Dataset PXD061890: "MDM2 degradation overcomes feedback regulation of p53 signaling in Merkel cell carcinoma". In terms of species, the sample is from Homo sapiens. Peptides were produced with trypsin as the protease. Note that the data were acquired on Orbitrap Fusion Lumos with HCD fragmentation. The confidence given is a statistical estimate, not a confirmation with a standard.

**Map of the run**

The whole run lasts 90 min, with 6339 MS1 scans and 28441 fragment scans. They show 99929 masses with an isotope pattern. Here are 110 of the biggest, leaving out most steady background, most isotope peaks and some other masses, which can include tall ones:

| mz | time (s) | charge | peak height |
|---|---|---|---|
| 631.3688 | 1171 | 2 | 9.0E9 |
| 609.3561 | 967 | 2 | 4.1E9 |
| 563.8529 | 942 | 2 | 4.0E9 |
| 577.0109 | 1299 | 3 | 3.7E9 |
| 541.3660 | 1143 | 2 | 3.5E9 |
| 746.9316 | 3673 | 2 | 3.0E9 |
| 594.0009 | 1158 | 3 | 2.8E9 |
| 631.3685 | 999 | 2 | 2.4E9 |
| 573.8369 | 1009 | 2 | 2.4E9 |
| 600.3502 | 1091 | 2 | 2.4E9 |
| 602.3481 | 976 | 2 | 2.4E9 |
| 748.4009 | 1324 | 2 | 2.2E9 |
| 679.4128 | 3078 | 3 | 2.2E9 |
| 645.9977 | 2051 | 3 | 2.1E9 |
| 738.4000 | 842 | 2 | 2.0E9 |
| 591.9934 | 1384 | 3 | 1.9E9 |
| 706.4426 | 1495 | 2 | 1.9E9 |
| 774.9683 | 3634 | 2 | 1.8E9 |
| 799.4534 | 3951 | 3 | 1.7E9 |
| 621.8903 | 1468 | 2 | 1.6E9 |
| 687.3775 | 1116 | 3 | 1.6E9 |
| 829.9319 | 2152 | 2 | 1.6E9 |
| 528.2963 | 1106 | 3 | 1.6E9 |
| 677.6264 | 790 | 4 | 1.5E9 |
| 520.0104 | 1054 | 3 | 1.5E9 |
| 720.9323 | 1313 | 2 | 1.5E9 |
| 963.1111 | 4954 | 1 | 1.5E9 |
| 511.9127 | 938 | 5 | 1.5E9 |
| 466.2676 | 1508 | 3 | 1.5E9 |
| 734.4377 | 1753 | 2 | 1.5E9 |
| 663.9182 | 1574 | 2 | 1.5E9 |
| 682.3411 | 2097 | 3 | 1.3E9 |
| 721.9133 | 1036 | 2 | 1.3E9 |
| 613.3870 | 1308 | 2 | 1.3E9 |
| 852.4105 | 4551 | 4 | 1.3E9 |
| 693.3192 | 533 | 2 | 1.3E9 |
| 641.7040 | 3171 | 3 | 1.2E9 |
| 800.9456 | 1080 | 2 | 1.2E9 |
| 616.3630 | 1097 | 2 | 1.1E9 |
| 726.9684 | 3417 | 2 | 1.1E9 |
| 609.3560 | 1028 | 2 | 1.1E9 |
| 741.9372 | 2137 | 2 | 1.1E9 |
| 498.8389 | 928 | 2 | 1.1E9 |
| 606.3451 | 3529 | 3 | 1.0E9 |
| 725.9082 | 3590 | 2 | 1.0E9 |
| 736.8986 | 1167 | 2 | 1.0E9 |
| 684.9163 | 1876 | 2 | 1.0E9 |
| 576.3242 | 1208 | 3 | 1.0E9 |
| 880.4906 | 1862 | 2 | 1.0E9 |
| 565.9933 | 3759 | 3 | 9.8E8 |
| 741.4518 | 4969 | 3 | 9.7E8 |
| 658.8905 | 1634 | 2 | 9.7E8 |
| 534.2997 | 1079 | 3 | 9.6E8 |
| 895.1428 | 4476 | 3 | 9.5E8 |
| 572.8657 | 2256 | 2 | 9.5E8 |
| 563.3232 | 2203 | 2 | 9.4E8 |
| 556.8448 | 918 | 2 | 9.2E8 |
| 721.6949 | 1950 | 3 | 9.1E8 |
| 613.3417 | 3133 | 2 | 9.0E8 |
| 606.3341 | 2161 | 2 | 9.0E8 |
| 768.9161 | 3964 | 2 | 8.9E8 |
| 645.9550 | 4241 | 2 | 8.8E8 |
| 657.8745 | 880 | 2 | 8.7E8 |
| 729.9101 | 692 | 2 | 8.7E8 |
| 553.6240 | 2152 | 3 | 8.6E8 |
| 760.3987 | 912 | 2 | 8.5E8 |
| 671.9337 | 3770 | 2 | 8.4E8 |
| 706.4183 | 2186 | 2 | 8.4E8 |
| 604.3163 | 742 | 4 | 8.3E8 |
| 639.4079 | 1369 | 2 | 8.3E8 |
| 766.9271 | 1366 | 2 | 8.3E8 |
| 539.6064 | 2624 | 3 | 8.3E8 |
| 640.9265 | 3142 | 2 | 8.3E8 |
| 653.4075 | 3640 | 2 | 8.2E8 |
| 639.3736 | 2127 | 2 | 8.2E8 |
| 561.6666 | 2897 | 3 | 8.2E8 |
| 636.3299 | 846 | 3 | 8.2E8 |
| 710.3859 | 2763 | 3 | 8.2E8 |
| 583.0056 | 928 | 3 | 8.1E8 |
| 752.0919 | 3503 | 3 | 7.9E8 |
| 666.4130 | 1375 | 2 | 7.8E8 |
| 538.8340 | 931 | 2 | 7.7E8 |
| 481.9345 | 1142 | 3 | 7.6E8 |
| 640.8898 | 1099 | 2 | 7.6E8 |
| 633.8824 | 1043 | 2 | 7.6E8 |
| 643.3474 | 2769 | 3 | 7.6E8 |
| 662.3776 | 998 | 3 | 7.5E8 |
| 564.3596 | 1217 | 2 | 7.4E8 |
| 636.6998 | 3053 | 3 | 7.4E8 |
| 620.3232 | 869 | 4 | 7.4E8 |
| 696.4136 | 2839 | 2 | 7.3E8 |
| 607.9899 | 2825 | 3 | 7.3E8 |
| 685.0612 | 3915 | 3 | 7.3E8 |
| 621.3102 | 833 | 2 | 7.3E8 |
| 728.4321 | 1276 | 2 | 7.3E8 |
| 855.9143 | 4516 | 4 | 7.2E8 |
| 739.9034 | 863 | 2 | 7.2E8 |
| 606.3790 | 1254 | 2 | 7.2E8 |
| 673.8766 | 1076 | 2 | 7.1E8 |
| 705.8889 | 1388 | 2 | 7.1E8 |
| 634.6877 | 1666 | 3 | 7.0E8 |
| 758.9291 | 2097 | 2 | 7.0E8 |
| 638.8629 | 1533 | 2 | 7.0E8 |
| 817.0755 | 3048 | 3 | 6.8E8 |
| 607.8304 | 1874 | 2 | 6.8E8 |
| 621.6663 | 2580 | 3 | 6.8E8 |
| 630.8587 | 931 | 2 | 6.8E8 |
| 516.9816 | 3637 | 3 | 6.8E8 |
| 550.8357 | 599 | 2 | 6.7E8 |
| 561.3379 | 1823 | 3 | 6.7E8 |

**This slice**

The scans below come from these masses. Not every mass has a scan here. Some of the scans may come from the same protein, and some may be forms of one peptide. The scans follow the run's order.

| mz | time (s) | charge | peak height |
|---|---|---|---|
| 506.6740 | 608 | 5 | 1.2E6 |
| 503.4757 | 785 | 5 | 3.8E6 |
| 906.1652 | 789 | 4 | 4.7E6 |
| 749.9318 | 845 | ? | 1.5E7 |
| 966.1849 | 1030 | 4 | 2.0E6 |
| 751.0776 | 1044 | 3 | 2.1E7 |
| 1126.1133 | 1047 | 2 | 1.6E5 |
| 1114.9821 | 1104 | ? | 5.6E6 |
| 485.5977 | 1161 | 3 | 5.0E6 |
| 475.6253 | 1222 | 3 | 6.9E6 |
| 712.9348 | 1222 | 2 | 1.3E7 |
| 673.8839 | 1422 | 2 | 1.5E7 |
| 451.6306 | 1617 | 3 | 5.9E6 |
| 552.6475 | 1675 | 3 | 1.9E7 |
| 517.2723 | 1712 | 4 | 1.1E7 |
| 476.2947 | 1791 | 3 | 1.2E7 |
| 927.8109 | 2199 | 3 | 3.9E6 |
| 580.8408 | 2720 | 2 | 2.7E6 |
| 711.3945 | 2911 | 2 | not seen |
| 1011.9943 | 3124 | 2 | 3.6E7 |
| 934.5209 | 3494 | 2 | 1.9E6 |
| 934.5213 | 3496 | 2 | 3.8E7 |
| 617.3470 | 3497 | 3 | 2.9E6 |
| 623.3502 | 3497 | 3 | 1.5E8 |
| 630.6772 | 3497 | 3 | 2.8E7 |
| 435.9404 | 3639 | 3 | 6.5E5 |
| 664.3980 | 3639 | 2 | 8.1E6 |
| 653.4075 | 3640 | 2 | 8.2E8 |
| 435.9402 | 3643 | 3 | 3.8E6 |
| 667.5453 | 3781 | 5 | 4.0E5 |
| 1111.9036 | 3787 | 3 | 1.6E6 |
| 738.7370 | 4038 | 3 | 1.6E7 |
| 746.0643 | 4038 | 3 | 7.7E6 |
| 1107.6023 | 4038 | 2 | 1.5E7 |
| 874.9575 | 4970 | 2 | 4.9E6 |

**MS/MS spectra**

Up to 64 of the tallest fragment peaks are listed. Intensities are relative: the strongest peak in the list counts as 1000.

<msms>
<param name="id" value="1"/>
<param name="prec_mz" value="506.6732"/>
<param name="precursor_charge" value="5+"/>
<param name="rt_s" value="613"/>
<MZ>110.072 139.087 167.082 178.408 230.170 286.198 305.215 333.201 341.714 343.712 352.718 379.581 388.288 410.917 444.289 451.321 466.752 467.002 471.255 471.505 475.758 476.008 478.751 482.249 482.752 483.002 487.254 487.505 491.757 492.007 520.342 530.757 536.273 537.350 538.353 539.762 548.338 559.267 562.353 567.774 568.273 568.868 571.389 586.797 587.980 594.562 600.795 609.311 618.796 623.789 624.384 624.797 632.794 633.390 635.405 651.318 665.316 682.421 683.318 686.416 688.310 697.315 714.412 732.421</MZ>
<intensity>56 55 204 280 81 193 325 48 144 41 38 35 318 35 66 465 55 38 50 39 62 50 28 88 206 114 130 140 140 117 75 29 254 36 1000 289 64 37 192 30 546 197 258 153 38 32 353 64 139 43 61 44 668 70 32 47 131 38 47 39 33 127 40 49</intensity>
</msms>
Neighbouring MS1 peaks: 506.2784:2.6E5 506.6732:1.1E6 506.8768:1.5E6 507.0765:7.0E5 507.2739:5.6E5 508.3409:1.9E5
Fragment ions: int(S[Dehydrated]P-CO) 139.087 | int(S[Dehydrated]P) 167.082 | intact tag 305.215 | y4-H2O++ 343.712 | y4++ 352.718 | y5+++ 379.581 | y1 451.321 | b5++ 482.249 | y2-H2O 520.342 | b6-H2O++ 530.757 | y2 538.353 | b6++ 539.762 | b7-H2O++ 559.267 | int(EK[TMTpro]) 562.353 | b7++ 568.273 | y5++ 568.868 | b10+++ 609.311 | b8-H2O++ 623.789 | y6-H2O++ 624.384 | b8++ 632.794 | y6++ 633.390 | y3 635.405 | y4-H2O 686.416 | b9-H2O++ 688.310 | b9++ 697.315
Hits:
1. [TMTpro]-RPM[Oxidation]EEDGEEK[TMTpro]S[Dehydrated]PSK[TMTpro]: strong, 85%
2. none of these: very weak, 15%

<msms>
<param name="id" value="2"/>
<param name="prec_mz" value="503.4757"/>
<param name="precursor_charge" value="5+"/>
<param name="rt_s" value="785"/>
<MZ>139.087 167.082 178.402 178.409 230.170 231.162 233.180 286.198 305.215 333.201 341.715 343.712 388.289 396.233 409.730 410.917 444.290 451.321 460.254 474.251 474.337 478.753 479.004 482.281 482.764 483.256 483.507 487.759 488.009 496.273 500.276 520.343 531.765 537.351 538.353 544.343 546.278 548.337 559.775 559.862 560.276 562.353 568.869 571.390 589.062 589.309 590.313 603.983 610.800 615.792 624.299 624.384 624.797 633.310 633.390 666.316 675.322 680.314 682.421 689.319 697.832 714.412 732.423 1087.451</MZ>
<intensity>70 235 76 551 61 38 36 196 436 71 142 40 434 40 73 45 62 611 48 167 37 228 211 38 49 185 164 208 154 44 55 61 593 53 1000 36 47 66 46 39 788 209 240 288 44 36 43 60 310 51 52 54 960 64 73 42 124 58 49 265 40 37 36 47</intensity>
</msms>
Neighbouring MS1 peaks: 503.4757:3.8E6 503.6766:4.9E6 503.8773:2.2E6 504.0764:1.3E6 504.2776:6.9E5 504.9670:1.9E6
Against scan 1, this peptide measures about 15.99 Da lighter. The peaks in common include scan 1's y1, y2, y5++ and y6++. Shifted by that mass, divided by the ion's charge: scan 1's b5++ to 474.251, b6++ to 531.765, b7++ to 560.276, b8++ to 624.797, b9++ to 689.319.
Fragment ions: int(S[Dehydrated]P-CO) 139.087 | int(S[Dehydrated]P) 167.082 | b1++ 231.162 | intact tag 305.215 | y4-H2O++ 343.712 | b4++ 409.730 | y1 451.321 | b5++ 474.251 | y2-H2O 520.343 | b6++ 531.765 | y2 538.353 | int(EK[TMTpro]-H2O) 544.343 | y5-H2O++ 559.862 | b7++ 560.276 | int(EK[TMTpro]) 562.353 | y5++ 568.869 | b10+++ 603.983 | b8-H2O++ 615.792 | y6-H2O++ 624.384 | b8++ 624.797 | y6++ 633.390 | b9-H2O++ 680.314 | b9++ 689.319
Hits:
1. [TMTpro]-RPMEEDGEEK[TMTpro]S[Dehydrated]PSK[TMTpro]: moderate, 80%
2. [TMTpro]-RPMEEDGEEK[TMTpro]SPS[Dehydrated]K[TMTpro]: very weak, 5%
3. none of these: very weak, 15%

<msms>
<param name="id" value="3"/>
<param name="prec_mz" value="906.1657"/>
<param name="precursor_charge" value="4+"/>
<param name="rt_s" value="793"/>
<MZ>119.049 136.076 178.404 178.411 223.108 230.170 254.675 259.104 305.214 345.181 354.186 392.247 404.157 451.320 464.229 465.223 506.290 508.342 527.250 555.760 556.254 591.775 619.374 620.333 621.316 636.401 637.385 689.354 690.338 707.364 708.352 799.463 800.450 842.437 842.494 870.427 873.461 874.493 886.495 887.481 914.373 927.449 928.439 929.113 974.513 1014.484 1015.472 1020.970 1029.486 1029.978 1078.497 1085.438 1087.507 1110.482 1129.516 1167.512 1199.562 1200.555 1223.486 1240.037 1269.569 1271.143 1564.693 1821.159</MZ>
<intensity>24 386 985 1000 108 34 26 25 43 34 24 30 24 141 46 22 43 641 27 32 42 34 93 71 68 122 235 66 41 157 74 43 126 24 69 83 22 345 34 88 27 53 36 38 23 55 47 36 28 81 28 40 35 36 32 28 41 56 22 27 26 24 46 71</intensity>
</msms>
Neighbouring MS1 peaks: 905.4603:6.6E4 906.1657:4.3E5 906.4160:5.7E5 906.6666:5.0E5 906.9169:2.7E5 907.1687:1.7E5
Fragment ions: Imm-Y 136.076 | y2++ 254.675 | int(GNS) 259.104 | intact tag 305.214 | b1 392.247 | y1 451.320 | b3 506.290 | y2 508.342 | y3-NH3 619.374 | b4 620.333 | y3 636.401 | b5-H2O 689.354 | b5-NH3 690.338 | b5 707.364 | y4 799.463 | a6 842.437 | b6 870.427 | y5 886.495 | b7 927.449 | b8 1014.484 | y20-NH3++ 1020.970 | y20++ 1029.486 | b21++ 1110.482 | b23++ 1167.512 | b11 1199.562 | b11 isotope 1200.555 | b12-NH3 1269.569 | b14 1564.693
Hits:
1. [TMTpro]-SGGNSYGSGGASYN[Deamidated]PGSHGGYGGGSGGGSSYQGK[TMTpro]: weak, 55%
2. none of these: weak, 45%

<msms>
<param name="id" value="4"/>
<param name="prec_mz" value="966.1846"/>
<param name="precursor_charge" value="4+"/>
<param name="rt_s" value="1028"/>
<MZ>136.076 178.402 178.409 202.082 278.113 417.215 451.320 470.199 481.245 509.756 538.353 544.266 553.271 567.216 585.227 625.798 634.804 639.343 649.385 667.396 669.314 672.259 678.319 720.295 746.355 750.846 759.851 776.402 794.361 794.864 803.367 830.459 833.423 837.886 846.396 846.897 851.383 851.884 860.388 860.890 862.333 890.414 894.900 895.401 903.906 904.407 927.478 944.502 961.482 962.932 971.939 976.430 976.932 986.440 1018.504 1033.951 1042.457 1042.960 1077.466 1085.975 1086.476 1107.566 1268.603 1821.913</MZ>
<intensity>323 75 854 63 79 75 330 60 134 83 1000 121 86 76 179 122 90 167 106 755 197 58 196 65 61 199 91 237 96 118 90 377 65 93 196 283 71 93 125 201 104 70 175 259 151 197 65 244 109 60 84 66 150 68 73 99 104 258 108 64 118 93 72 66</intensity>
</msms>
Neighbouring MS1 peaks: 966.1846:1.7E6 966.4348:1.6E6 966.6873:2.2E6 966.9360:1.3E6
Fragment ions: Imm-Y 136.076 | int(SN) 202.082 | int(YN) 278.113 | b5++ 417.215 | y1 451.320 | b6++ 481.245 | b7++ 509.756 | y2 538.353 | b8-H2O++ 544.266 | b8++ 553.271 | b9-H2O++ 625.798 | b9++ 634.804 | b3 639.343 | y3-H2O 649.385 | y3 667.396 | b10-H2O++ 669.314 | b10++ 678.319 | b11-H2O++ 750.846 | b11++ 759.851 | b4 776.402 | b12-H2O++ 794.361 | b12-H2O++ isotope 794.864 | b12++ 803.367 | y4 830.459 | b5 833.423 | y14-NH3++ 837.886 | y14++ 846.396 | y14++ isotope 846.897 | b13-H2O++ 851.383 | b13-H2O++ isotope 851.884 | b13++ 860.388 | b13++ isotope 860.890 | b14-H2O++ 894.900 | b14-H2O++ isotope 895.401 | b14++ 903.906 | b14++ isotope 904.407 | y5-NH3 927.478 | y5 944.502 | b6 961.482 | b15-H2O++ 976.430 | b15-NH3++ 976.932 | b7 1018.504 | b16-NH3++ 1033.951 | b16++ 1042.457 | b16++ isotope 1042.960 | b17-NH3++ 1077.466 | b17++ 1085.975 | b17++ isotope 1086.476 | y6 1107.566 | b9 1268.603
Hits:
1. [TMTpro]-GYNHGQGSYSYSNSYNSPGGGGGSDYNYESK[TMTpro]: very strong, 99%

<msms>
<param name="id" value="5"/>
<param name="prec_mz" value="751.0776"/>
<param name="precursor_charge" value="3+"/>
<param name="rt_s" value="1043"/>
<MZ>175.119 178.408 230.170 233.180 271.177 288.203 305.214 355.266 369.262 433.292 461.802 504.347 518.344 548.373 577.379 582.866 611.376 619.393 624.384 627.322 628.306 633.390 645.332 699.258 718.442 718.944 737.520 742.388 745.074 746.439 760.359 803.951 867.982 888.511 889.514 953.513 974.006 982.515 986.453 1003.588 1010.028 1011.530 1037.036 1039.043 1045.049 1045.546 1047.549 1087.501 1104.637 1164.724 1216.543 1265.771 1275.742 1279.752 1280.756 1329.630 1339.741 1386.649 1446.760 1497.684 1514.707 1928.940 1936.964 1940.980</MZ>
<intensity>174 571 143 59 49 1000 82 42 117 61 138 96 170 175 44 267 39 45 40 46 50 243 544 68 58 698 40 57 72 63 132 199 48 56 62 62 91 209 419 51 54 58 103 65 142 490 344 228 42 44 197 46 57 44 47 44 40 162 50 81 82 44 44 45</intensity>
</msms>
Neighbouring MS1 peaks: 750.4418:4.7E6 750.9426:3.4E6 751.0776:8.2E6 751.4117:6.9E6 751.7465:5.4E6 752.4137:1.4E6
Fragment ions: y1 175.119 | y2-NH3 271.177 | y2 288.203 | intact tag 305.214 | b1++ 369.262 | b2++ 433.292 | b3++ 461.802 | b4++ 518.344 | b5++ 582.866 | b6-H2O++ 624.384 | y5-H2O 627.322 | y5-NH3 628.306 | b6++ 633.390 | y5 645.332 | int(PEDQND) 699.258 | b1 737.520 | parent-H2O+++ 745.074 | b8++ 746.439 | y6 760.359 | b9++ 803.951 | b10++ 867.982 | b12-NH3++ 974.006 | b12++ 982.515 | y8 986.453 | y9 1087.501 | b5 1164.724 | y10 1216.543 | b6 1265.771 | y11 1329.630 | y12 1386.649 | y13-NH3 1497.684 | y13 1514.707
Hits:
1. [TMTpro]-K[TMTpro]QGIETPEDQNDLR: very strong, 99%

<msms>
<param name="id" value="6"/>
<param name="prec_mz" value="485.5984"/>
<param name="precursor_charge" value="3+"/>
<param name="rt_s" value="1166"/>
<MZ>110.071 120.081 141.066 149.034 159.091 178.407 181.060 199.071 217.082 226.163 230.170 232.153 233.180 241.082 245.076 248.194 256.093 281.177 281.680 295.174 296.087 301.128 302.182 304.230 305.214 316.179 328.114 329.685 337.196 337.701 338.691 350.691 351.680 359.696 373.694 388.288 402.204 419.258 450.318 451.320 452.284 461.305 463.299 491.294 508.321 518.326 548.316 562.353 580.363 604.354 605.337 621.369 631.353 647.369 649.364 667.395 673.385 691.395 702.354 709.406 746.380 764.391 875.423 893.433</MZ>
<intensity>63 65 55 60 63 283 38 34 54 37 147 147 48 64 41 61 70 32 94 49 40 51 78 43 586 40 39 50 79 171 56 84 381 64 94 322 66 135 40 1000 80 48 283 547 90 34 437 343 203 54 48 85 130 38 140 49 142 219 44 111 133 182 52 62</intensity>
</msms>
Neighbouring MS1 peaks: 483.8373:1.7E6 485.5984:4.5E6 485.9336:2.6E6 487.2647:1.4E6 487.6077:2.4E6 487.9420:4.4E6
Fragment ions: Imm-W 159.091 | int(TD-H2O) 199.071 | int(TD) 217.082 | y1++ 226.163 | int(E[Dehydrated]E) 241.082 | y2-H2O++ 281.680 | intact tag 305.214 | int(TDE[Dehydrated]) 328.114 | y3-H2O++ 337.196 | y1 451.320 | a1 463.299 | b1 491.294 | b2 548.316 | y2-H2O 562.353 | y2 580.363 | a3 621.369 | b3-H2O 631.353 | b3 649.364 | y3-H2O 673.385 | y3 691.395 | b4-H2O 746.380 | b4 764.391 | b5 875.423
Hits:
1. [TMTpro]-WGTDE[Dehydrated]EK[TMTpro]: weak, 45%
2. [TMTpro]-WGTD[Dehydrated]EEK[TMTpro]: very weak, 30%
3. [TMTpro]-WGT[Dehydrated]DEEK[TMTpro]: very weak, 10%
4. [TMTpro]-WGTDEE[Dehydrated]K[TMTpro]: very weak, 5%

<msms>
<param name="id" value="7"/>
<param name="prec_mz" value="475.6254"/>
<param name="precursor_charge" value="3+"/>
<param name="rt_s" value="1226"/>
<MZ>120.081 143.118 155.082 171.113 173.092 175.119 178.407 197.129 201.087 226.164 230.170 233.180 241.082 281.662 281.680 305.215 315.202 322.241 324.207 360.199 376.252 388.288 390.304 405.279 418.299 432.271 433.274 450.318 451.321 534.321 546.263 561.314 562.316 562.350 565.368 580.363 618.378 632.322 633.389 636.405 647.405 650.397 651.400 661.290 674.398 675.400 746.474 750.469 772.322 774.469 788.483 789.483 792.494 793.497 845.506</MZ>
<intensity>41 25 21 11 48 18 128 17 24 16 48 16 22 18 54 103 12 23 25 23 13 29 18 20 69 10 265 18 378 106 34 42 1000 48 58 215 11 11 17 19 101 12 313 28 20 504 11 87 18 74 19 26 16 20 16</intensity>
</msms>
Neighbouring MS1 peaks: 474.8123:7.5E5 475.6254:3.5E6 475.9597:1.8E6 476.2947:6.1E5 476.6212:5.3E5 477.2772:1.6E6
Fragment ions: int(VA-CO) 143.118 | int(VA) 171.113 | int(AE-CO) 173.092 | int(AE) 201.087 | y1++ 226.164 | y2-H2O++ 281.680 | intact tag 305.215 | a1 405.279 | b1 433.274 | y1 451.321 | a2 534.321 | b2 562.316 | y2-H2O 562.350 | y2 580.363 | y3-H2O 633.389 | a3 647.405 | y3 651.400 | b3 675.400 | a4 746.474 | y4 750.469 | b4 774.469 | b5 845.506
Hits:
1. [TMTpro]-QEIVAEK[TMTpro]: very strong, 99%

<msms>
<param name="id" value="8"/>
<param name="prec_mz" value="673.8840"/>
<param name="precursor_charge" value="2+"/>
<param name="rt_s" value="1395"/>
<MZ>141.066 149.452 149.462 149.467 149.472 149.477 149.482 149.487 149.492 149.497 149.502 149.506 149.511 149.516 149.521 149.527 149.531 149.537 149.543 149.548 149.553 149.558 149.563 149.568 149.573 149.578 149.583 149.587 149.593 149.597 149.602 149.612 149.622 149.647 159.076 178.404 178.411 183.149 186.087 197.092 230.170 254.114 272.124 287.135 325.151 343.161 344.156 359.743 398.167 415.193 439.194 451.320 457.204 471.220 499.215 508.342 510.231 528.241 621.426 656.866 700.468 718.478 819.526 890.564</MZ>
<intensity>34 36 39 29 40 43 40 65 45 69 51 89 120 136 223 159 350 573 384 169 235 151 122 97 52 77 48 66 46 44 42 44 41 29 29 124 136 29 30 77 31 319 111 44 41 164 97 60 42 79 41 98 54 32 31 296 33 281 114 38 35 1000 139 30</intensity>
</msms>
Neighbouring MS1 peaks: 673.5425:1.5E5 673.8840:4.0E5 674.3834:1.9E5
Fragment ions: b2-H2O 197.092 | b3-H2O 254.114 | b3 272.124 | int(NAT) 287.135 | b4-H2O 325.151 | b4 343.161 | int(TGAN) 344.156 | b5-H2O 439.194 | y1 451.320 | b5 457.204 | y2 508.342 | b6-H2O 510.231 | b6 528.241 | y3 621.426 | y4-H2O 700.468 | y4 718.478 | y5 819.526 | y6 890.564
Hits:
1. [Acetyl]-ATGANATPLGK[TMTpro]: very strong, 99%

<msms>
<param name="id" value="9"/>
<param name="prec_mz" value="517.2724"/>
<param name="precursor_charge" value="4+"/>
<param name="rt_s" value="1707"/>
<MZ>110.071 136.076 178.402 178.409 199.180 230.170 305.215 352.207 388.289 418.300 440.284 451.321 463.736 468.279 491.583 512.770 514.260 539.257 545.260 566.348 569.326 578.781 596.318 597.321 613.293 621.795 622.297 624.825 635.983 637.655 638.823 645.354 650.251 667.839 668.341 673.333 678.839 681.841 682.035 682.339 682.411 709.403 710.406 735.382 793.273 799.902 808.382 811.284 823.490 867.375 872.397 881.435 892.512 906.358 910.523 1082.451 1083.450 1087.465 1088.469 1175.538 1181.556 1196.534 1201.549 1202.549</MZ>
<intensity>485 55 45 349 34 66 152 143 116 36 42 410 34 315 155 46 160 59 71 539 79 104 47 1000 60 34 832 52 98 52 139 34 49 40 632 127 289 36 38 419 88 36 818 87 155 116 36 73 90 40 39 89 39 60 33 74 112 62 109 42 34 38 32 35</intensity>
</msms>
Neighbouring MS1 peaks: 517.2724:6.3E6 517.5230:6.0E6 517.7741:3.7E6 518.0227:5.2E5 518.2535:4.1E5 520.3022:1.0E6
Fragment ions: none made
Hits: unassigned

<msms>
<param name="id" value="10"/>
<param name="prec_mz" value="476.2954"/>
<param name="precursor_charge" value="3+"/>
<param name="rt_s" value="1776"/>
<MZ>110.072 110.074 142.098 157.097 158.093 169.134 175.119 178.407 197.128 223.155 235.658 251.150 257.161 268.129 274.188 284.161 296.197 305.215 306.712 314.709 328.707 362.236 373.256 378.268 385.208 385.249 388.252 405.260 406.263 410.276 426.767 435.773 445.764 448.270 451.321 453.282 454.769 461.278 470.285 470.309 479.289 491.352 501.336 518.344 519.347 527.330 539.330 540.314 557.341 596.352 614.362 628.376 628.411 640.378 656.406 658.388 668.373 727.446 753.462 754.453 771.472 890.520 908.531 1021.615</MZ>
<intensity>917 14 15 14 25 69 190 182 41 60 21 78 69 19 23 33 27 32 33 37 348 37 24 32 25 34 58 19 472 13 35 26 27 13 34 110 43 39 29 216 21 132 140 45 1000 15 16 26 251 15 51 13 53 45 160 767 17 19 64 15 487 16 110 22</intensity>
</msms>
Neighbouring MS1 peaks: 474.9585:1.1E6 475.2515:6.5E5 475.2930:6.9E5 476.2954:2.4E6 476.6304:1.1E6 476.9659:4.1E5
Fragment ions: Imm-H 110.072 | y1-NH3 158.093 | int(PV-CO) 169.134 | y1 175.119 | int(PV) 197.128 | int(IH-CO) 223.155 | y4++ 235.658 | int(IH) 251.150 | y2-NH3 257.161 | y2 274.188 | int(SPV) 284.161 | int(PVV) 296.197 | intact tag 305.215 | b3++ 328.707 | y3 373.256 | a1 378.268 | int(TSPV) 385.208 | b4++ 385.249 | b1 406.263 | b5-H2O++ 426.767 | b5++ 435.773 | y8-H2O++ 445.764 | y4-NH3 453.282 | y8++ 454.769 | y4 470.309 | b6++ 479.289 | a2 491.352 | b2-H2O 501.336 | b2 519.347 | y5-H2O 539.330 | y5-NH3 540.314 | y5 557.341 | a3 628.411 | y6-H2O 640.378 | b3 656.406 | y6 658.388 | y7-H2O 753.462 | y7-NH3 754.453 | y7 771.472 | y8-H2O 890.520 | y8 908.531 | y9 1021.615
Hits:
1. [TMTpro]-TIHLTSPVVR: very strong, 99%

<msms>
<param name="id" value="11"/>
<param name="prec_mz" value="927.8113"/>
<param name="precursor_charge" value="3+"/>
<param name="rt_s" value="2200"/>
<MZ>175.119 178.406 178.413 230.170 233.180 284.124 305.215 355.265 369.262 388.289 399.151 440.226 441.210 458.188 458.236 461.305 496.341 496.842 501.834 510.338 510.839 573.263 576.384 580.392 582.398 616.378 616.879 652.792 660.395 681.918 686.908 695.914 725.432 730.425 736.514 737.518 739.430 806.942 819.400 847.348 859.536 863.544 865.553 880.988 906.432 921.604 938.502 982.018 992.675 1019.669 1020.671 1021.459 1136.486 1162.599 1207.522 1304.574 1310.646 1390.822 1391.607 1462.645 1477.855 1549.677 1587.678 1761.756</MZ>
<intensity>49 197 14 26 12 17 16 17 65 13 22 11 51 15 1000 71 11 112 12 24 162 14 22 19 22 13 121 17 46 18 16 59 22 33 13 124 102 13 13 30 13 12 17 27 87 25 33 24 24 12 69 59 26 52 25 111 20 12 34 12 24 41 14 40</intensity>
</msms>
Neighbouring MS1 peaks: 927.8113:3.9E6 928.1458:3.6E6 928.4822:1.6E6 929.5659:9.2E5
Fragment ions: y1 175.119 | int(PAD) 284.124 | intact tag 305.215 | b1++ 369.262 | int(PADD) 399.151 | y4-H2O 440.226 | y4-NH3 441.210 | int(PDSAS) 458.188 | y4 458.236 | b3++ 461.305 | b4-H2O++ 501.834 | b4++ 510.839 | y5 573.263 | b6++ 616.879 | y12++ 652.792 | b7++ 660.395 | b8-H2O++ 686.908 | b8++ 695.914 | b9-H2O++ 730.425 | b1 737.518 | b9++ 739.430 | y7 819.400 | b12++ 880.988 | y8 906.432 | b3 921.604 | b13++ 938.502 | b14++ 982.018 | a4 992.675 | b4 1020.671 | y9 1021.459 | y10 1136.486 | b17++ 1162.599 | y11 1207.522 | y12 1304.574 | b8 1390.822 | y13 1391.607 | y14 1462.645 | b9 1477.855 | y15 1549.677 | y17 1761.756
Hits:
1. [TMTpro]-K[TMTpro]PSVPDSASPADDSFVDPGER: very strong, 99%

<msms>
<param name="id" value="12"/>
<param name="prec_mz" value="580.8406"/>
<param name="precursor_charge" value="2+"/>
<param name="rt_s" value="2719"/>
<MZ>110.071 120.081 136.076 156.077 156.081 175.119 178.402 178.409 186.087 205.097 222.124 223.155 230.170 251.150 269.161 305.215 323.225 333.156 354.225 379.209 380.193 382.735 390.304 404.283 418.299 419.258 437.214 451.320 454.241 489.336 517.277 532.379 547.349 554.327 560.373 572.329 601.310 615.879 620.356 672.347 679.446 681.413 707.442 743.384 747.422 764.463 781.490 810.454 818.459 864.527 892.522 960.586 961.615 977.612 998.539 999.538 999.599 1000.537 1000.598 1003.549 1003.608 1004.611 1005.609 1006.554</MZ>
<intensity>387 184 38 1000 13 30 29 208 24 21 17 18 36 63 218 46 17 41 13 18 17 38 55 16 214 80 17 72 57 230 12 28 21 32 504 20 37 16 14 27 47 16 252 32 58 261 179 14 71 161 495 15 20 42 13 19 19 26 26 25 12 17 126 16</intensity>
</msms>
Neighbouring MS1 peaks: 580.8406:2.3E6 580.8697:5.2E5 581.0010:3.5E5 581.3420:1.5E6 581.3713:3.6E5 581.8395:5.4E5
Fragment ions: Imm-H 110.071 | Imm-F 120.081 | y1 156.077 | int(GQ) 186.087 | int(FG) 205.097 | y2-H2O 251.150 | y2 269.161 | intact tag 305.215 | int(FGQ) 333.156 | y3-H2O 379.209 | y3-NH3 380.193 | a1 390.304 | b1 418.299 | y4-NH3 437.214 | y4 454.241 | b2 489.336 | a3 532.379 | b3 560.373 | parent-NH3++ 572.329 | y5 601.310 | y6 672.347 | a4 679.446 | b4 707.442 | y7 743.384 | b5 764.463 | a6 864.527 | b6 892.522 | a7 977.612 | b7 1005.609
Hits:
1. [TMTpro]-LAAFGQLH: very strong, 99%

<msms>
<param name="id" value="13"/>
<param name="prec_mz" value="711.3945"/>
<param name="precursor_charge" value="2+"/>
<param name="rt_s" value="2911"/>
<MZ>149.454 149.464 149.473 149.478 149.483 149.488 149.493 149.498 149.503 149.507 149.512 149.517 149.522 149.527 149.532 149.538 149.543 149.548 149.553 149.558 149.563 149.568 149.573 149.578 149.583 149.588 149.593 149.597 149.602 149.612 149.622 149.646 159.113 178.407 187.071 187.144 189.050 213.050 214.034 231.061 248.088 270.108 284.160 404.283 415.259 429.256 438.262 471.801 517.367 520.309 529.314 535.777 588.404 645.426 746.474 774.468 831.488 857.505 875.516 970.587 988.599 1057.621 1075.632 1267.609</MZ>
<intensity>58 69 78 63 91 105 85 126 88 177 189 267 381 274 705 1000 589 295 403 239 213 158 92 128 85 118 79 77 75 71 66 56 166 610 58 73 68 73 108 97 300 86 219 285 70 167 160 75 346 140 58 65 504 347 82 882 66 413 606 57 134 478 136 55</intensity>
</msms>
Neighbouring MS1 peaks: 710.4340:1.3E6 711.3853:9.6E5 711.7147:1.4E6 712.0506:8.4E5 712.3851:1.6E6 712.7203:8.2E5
Fragment ions: y2-NH3 231.061 | y2 248.088 | b1 404.283 | b2 517.367 | b3 588.404 | b4 645.426 | a5 746.474 | b5 774.468 | b6-H2O 857.505 | b6 875.516 | b7-H2O 970.587 | b7 988.599 | b8-H2O 1057.621 | b8 1075.632
Hits:
1. [TMTpro]-VLAGETLSVND: very strong, 99%

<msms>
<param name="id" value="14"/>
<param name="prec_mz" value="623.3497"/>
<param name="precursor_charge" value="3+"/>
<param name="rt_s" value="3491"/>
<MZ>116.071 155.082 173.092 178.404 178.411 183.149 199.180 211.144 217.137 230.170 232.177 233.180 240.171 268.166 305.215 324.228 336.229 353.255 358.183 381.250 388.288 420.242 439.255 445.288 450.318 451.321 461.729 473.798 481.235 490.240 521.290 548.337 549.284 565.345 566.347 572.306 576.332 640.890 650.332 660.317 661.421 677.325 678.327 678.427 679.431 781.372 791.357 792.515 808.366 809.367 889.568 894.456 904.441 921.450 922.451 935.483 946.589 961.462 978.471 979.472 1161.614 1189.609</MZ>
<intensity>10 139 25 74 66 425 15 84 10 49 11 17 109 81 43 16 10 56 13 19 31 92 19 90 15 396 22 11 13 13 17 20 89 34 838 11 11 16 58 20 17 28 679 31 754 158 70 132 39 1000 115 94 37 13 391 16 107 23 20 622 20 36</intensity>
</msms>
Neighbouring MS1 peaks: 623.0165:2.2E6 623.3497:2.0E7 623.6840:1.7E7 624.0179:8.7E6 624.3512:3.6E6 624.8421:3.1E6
Fragment ions: int(GP) 155.082 | int(PI-CO) 183.149 | int(PI) 211.144 | int(IGP) 268.166 | intact tag 305.215 | int(PII) 324.228 | int(IGPI) 381.250 | b1 420.242 | int(PIID) 439.255 | y5++ 445.288 | y1 451.321 | y6++ 473.798 | a2 521.290 | y2-H2O 548.337 | b2 549.284 | y2 566.347 | a3 650.332 | b3-H2O 660.317 | y3-H2O 661.421 | b3 678.327 | y3 679.431 | a4 781.372 | b4-H2O 791.357 | y4 792.515 | b4 809.367 | y5 889.568 | a5 894.456 | b5-H2O 904.441 | b5 922.451 | y6 946.589 | b6-H2O 961.462 | b6 979.472 | a8 1161.614 | b8 1189.609
Hits:
1. [TMTpro]-DEEMIGPIIDK[TMTpro]: very strong, 99%

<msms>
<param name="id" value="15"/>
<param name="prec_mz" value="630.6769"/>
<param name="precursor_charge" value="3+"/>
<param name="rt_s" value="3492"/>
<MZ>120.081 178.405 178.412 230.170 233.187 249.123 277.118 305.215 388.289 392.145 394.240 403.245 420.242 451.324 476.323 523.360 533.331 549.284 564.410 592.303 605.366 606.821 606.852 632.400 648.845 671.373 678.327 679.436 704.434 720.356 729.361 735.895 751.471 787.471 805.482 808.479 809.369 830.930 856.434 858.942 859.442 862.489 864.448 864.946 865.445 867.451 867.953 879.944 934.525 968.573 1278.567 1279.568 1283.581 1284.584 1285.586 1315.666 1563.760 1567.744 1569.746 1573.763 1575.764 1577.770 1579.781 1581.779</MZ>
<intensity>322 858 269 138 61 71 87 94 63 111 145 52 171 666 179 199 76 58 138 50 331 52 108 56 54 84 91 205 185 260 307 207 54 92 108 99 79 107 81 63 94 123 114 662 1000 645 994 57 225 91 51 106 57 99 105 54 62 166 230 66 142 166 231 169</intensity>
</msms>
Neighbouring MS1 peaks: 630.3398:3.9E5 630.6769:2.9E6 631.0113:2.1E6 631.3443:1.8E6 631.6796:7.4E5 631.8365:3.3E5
Fragment ions: intact tag 305.215 | b1 420.242 | y1 451.324 | b2 549.284 | y8++ 606.852 | y9++ 671.373 | b3 678.327 | y10++ 735.895 | b4 809.369 | y6 968.573
Hits:
1. [TMTpro]-DEEMIGPIIDK[TMTpro] plus a sodium ion in place of a proton (+21.982 Da), site not determined: weak, 40%
2. none of these: weak, 60%

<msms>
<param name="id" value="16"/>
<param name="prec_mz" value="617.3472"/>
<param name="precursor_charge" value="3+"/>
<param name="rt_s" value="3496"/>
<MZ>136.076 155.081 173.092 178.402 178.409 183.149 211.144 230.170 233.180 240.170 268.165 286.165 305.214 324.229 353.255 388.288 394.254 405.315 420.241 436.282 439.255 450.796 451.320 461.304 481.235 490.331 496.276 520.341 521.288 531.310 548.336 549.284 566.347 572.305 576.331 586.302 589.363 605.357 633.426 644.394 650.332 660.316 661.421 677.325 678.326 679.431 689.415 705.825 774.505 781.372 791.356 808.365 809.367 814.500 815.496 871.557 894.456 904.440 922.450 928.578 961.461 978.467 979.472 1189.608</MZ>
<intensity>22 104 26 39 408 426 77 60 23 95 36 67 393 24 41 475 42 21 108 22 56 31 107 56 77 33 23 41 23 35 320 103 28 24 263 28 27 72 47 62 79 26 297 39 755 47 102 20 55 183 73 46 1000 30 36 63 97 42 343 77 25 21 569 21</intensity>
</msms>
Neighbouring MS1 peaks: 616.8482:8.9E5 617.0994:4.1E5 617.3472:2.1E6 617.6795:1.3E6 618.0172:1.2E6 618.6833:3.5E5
Compared with scan 14, the neutral mass is about 18.01 Da lighter. Recurring here: that scan's b1, b2, b3, b4, b5, b6, b8 and y1. Moved by the same mass, divided by the ion's charge: that scan's y2 to 548.336, y3 to 661.421, y4 to 774.505, y5 to 871.557, y5++ to 436.282.
Fragment ions: int(GP) 155.081 | int(PI-CO) 183.149 | int(PI) 211.144 | int(IGP) 268.165 | intact tag 305.214 | int(PII) 324.229 | b1 420.241 | y5++ 436.282 | y1 451.320 | a2 521.288 | y2-NH3 531.310 | y2 548.336 | b2 549.284 | y3-NH3 644.394 | a3 650.332 | b3-H2O 660.316 | y3 661.421 | b3 678.326 | y4 774.505 | a4 781.372 | b4-H2O 791.356 | b4 809.367 | y5 871.557 | a5 894.456 | b5-H2O 904.440 | b5 922.450 | y6 928.578 | b6-H2O 961.461 | b6 979.472 | b8 1189.608
Hits:
1. [TMTpro]-DEEMIGPIID[Dehydrated]K[TMTpro]: strong, 90%

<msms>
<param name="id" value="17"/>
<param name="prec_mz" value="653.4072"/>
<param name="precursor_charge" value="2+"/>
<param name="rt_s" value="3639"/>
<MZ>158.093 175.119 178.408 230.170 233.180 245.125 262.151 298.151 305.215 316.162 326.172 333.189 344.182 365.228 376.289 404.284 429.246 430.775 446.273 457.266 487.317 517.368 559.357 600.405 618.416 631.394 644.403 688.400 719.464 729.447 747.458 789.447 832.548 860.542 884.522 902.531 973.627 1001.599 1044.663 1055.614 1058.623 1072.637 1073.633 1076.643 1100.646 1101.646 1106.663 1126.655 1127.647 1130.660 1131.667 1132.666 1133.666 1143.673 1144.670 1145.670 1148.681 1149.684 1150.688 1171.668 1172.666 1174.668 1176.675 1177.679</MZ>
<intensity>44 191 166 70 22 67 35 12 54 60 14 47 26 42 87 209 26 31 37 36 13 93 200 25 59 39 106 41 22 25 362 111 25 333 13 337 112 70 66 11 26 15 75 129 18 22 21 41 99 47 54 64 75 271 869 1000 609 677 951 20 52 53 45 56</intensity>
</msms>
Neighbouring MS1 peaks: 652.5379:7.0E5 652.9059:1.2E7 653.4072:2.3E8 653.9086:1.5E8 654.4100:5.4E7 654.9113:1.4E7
Fragment ions: y1-NH3 158.093 | y1 175.119 | y2-NH3 245.125 | y2 262.151 | intact tag 305.215 | y3-NH3 316.162 | int(LTE-H2O) 326.172 | y3 333.189 | int(LTE) 344.182 | a1 376.289 | b1 404.284 | y4-NH3 429.246 | y4 446.273 | int(LTEI) 457.266 | b2 517.368 | y5 559.357 | b3-H2O 600.405 | b3 618.416 | parent-H2O++ 644.403 | y6 688.400 | a4 719.464 | b4-H2O 729.447 | b4 747.458 | y7 789.447 | a5 832.548 | b5 860.542 | y8-H2O 884.522 | y8 902.531 | b6 973.627 | b7 1044.663
Hits:
1. [TMTpro]-VLTEIIASR: very strong, 99%

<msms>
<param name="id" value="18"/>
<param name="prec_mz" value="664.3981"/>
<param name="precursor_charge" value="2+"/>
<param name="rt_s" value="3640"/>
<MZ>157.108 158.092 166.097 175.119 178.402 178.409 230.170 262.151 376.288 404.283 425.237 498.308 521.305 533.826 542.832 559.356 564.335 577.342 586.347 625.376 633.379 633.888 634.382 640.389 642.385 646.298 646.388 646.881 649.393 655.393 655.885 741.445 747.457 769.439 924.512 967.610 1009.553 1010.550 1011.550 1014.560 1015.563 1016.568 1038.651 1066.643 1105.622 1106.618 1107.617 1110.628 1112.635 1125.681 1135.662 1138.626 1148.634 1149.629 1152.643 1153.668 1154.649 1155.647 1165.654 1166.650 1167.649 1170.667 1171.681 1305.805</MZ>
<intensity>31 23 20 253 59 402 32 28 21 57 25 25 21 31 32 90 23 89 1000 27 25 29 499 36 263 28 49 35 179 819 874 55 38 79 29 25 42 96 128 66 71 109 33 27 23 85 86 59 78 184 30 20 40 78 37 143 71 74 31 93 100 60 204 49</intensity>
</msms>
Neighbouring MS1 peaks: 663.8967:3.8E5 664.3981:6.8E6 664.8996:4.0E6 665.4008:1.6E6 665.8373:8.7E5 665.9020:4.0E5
Fragment ions: y1-H2O 157.108 | y1-NH3 158.092 | y1 175.119 | y2 262.151 | a1 376.288 | b1 404.283 | y5 559.356 | parent-H2O++ 655.393 | parent-NH3++ 655.885 | a4 741.445 | b4 769.439 | y8 924.512 | a7 1038.651 | b7 1066.643 | a8 1125.681 | b8-H2O 1135.662 | b8 1153.668
Hits:
1. [TMTpro]-VLTEIIASR with a sodium ion in place of a proton (+21.982 Da); the site is not settled: very weak, 35%
2. none of these: moderate, 65%

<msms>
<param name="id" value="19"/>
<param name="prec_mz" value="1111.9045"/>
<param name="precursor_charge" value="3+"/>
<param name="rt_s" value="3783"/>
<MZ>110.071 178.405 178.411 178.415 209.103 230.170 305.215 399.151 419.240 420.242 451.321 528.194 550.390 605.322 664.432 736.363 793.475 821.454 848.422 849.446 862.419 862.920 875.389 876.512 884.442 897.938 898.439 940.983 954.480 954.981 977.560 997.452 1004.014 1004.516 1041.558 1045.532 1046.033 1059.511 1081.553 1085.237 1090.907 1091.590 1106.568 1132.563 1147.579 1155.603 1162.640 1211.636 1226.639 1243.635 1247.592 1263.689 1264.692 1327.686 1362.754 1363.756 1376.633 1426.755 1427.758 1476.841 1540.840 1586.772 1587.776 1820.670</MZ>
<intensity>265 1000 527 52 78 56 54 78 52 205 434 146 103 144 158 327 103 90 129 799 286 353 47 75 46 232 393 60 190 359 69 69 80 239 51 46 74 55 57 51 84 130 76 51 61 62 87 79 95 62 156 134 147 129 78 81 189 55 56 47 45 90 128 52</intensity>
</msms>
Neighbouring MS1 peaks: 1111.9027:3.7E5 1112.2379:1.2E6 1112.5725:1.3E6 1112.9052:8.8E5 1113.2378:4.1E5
Fragment ions: Imm-H 110.071 | int(HA) 209.103 | intact tag 305.215 | int(PGED) 399.151 | int(PLHA) 419.240 | b1 420.242 | y1 451.321 | int(PGEDE) 528.194 | y2 550.390 | b3 605.322 | y3 664.432 | b4 736.363 | y4 793.475 | a5 821.454 | b5 849.446 | b13++ 862.419 | b13++ isotope 862.920 | y5-CH4SO 876.512 | b14++ 897.938 | b14++ isotope 898.439 | b15++ 954.480 | b15++ isotope 954.981 | y6-CH4SO 977.560 | b16++ 1004.014 | y6 1041.558 | b17-H2O++ 1045.532 | b17-NH3++ 1046.033 | b18-NH3++ 1081.553 | b8 1132.563 | y7 1155.603 | y8-CH4SO 1162.640 | y8 1226.639 | b9 1247.592 | y9-CH4SO 1263.689 | y9-CH4SO isotope 1264.692 | y9 1327.686 | y10-CH4SO 1362.754 | y10-CH4SO isotope 1363.756 | b10 1376.633 | y10 1426.755 | y10 isotope 1427.758 | b12 1586.772 | b12 isotope 1587.776
Hits:
1. [TMTpro]-DGQMLPGEDEPLHALVTANTM[Oxidation]ENVK[TMTpro]: very strong, 99%

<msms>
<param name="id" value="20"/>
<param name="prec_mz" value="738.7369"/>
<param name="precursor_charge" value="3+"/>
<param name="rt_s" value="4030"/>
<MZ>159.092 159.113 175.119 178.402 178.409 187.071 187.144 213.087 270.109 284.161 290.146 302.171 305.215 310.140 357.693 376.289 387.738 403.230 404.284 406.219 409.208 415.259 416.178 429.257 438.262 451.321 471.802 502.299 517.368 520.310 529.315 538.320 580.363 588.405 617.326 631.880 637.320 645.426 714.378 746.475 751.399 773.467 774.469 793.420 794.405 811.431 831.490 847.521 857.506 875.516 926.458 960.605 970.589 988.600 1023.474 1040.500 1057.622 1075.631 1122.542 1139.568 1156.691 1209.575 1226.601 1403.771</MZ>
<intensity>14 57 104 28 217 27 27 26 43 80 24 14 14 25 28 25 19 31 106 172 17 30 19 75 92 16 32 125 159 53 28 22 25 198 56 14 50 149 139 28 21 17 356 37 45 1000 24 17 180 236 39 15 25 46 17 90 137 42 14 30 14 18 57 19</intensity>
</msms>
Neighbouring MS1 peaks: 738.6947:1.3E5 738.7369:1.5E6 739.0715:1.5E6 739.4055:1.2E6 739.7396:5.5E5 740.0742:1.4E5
Against scan 13, the neutral mass is about 792.41 Da heavier. Shared peaks include that scan's b1, b2, b3, b4, b5, b6, b7 and b8. Moved by the same mass: scan 13's y2 to 1040.500 (y9 here).
Fragment ions: y1 175.119 | int(GE) 187.071 | int(DP) 213.087 | int(TLS-H2O) 284.161 | y2 290.146 | int(TLS) 302.171 | intact tag 305.215 | int(DPP) 310.140 | y6++ 357.693 | a1 376.289 | y3 403.230 | b1 404.284 | y7++ 406.219 | int(PPDV) 409.208 | int(SVND) 416.178 | y4 502.299 | b2 517.368 | b3 588.405 | y5 617.326 | int(PPDVLD) 637.320 | b4 645.426 | y6 714.378 | a5 746.475 | b5 774.469 | y7-H2O 793.420 | y7-NH3 794.405 | y7 811.431 | a6 847.521 | b6-H2O 857.506 | b6 875.516 | y8 926.458 | a7 960.605 | b7-H2O 970.589 | b7 988.600 | y9-NH3 1023.474 | y9 1040.500 | b8-H2O 1057.622 | b8 1075.631 | y10-NH3 1122.542 | y10 1139.568 | b9-H2O 1156.691 | y11-NH3 1209.575 | y11 1226.601 | b11 1403.771
Hits:
1. [TMTpro]-VLAGETLSVNDPPDVLDR: very strong, 99%

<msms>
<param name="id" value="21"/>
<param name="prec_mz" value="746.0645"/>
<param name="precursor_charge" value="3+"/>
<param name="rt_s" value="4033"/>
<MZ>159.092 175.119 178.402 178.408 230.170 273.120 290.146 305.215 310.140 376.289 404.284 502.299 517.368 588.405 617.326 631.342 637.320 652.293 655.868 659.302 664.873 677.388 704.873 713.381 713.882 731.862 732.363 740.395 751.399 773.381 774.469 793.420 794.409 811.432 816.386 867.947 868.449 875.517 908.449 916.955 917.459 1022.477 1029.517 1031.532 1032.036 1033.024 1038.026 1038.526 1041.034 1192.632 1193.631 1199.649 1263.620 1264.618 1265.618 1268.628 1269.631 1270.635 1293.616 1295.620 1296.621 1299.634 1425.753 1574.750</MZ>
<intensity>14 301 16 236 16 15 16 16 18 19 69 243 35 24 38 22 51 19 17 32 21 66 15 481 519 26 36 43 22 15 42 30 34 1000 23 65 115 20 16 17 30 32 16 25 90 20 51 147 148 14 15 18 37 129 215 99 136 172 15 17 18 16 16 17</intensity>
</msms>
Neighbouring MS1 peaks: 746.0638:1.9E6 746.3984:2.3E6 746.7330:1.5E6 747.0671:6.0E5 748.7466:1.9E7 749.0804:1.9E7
Compared with scan 20, this peptide measures about 21.98 Da heavier. Shared peaks include scan 20's b3, b5, b6, y1, y2, y4, y5 and y7. Shifted by that mass: that scan's b11 to 1425.753.
Fragment ions: y1 175.119 | y2-NH3 273.120 | y2 290.146 | intact tag 305.215 | int(PPD) 310.140 | a1 376.289 | b1 404.284 | y4 502.299 | b2 517.368 | b3 588.405 | y5 617.326 | int(PPDVLD) 637.320 | y13++ 731.862 | y13++ isotope 732.363 | parent-NH3+++ 740.395 | b5 774.469 | y7-H2O 793.420 | y7-NH3 794.409 | y7 811.432 | y15-NH3++ 816.386 | b6 875.517 | y17-NH3++ 908.449 | y17++ 916.955 | y17++ isotope 917.459 | b11 1425.753
Hits:
1. [TMTpro]-VLAGETLSVNDPPDVLDR with a sodium ion in place of a proton (+21.982 Da) (unlocalised): strong, 90%

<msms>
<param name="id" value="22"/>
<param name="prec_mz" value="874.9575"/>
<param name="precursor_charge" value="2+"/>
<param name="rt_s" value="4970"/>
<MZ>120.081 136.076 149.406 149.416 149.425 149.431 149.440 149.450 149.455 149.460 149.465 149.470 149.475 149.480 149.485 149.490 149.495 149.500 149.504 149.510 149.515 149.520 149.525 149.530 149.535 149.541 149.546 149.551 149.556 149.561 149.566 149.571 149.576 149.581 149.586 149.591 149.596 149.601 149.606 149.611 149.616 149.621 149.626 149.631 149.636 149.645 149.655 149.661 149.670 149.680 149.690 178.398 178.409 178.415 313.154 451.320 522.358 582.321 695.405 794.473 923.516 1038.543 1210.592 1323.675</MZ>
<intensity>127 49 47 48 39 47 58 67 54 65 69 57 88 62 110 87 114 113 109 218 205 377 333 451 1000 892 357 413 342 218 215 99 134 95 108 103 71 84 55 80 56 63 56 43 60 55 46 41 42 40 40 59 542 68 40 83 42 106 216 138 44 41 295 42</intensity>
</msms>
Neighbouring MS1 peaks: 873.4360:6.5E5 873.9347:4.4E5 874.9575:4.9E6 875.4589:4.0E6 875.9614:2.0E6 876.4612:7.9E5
Fragment ions: Imm-F 120.081 | Imm-Y 136.076 | y2 313.154 | b2 582.321 | b3 695.405 | b4 794.473 | b5 923.516 | b6 1038.543 | b8 1210.592 | b9 1323.675
Hits:
1. [TMTpro]-NYIVEDGDIIFF: strong, 90%

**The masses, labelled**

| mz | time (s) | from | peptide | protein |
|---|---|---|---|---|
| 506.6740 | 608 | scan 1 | [TMTpro]-RPM[Oxidation]EEDGEEK[TMTpro]S[Dehydrated]PSK[TMTpro] | ILF3 |
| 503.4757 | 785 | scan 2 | [TMTpro]-RPMEEDGEEK[TMTpro]S[Dehydrated]PSK[TMTpro] (site uncertain) | ILF3 |
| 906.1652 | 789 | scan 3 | [TMTpro]-SGGNSYGSGGASYN[Deamidated]PGSHGGYGGGSGGGSSYQGK[TMTpro] (uncertain) | ILF3, if the peptide is right |
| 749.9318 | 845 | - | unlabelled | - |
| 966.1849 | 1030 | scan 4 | [TMTpro]-GYNHGQGSYSYSNSYNSPGGGGGSDYNYESK[TMTpro] | ILF3 |
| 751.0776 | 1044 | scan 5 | [TMTpro]-K[TMTpro]QGIETPEDQNDLR | SF1 |
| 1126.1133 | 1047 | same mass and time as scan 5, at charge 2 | [TMTpro]-K[TMTpro]QGIETPEDQNDLR | SF1 |
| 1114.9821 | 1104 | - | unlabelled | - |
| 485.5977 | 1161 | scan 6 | [TMTpro]-WGTDE[Dehydrated]EK[TMTpro] (site uncertain) | ANXA5 |
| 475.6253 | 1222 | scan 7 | [TMTpro]-QEIVAEK[TMTpro] | CORO1C |
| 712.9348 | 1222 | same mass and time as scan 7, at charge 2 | [TMTpro]-QEIVAEK[TMTpro] | CORO1C |
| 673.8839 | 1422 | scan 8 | [Acetyl]-ATGANATPLGK[TMTpro] | a variant or close relative of SF1 |
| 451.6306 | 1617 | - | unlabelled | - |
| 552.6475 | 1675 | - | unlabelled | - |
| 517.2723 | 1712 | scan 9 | unlabelled | - |
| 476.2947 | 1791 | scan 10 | [TMTpro]-TIHLTSPVVR | ILF3 |
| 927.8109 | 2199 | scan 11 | [TMTpro]-K[TMTpro]PSVPDSASPADDSFVDPGER | NCK1 |
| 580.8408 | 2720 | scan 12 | [TMTpro]-LAAFGQLH | ILF3 |
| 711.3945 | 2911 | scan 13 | [TMTpro]-VLAGETLSVND | ILF3 |
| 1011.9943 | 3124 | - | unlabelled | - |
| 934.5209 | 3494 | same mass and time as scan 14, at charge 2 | [TMTpro]-DEEMIGPIIDK[TMTpro] | OLA1 |
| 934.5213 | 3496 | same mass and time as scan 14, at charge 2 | [TMTpro]-DEEMIGPIIDK[TMTpro] | OLA1 |
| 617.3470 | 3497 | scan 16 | [TMTpro]-DEEMIGPIID[Dehydrated]K[TMTpro] | OLA1 |
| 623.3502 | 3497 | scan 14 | [TMTpro]-DEEMIGPIIDK[TMTpro] | OLA1 |
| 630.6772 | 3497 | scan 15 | [TMTpro]-DEEMIGPIIDK[TMTpro] with a sodium ion in place of a proton (+21.982 Da) (unlocalised) (only a guess) | OLA1, if the peptide is right |
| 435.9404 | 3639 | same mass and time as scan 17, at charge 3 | [TMTpro]-VLTEIIASR | ANXA5 |
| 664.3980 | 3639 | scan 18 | [TMTpro]-VLTEIIASR + a sodium ion in place of a proton (+21.982 Da) (site open) (only a guess) | ANXA5, if the peptide is right |
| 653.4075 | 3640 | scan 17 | [TMTpro]-VLTEIIASR | ANXA5 |
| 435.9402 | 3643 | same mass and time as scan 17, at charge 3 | [TMTpro]-VLTEIIASR | ANXA5 |
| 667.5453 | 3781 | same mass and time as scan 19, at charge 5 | [TMTpro]-DGQMLPGEDEPLHALVTANTM[Oxidation]ENVK[TMTpro] | SF1 |
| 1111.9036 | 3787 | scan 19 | [TMTpro]-DGQMLPGEDEPLHALVTANTM[Oxidation]ENVK[TMTpro] | SF1 |
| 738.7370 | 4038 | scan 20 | [TMTpro]-VLAGETLSVNDPPDVLDR | ILF3 |
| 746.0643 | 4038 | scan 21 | [TMTpro]-VLAGETLSVNDPPDVLDR with a sodium ion in place of a proton (+21.982 Da) (unlocalised) | ILF3 |
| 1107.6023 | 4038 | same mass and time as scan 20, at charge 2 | [TMTpro]-VLAGETLSVNDPPDVLDR | ILF3 |
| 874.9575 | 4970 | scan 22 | [TMTpro]-NYIVEDGDIIFF | OLA1 |

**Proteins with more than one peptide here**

- Scans 1, 2, 4, 10, 12, 13, 20 and 21: 6 peptides of Interleukin enhancer-binding factor 3 (ILF3, Q12906). These scans cover residues 168-177, 183-200, 324-331, 372-385 and 776-806 of its 894 residues. Scan 3 may belong here too.
- Scans 5, 8 and 19: 3 peptides of Splicing factor 1 (SF1, Q15637) or of its close relatives.
- Scans 6 and 17: 2 peptides of Annexin A5 (ANXA5, P08758). These scans cover residues 109-117 and 187-193 of its 320 residues. Scan 18 may belong here too.
- Scans 14, 16 and 22: 2 peptides of Obg-like ATPase 1 (OLA1, Q9NTK5). These scans cover residues 156-166 and 374-385 of its 396 residues. Scan 15 may belong here too.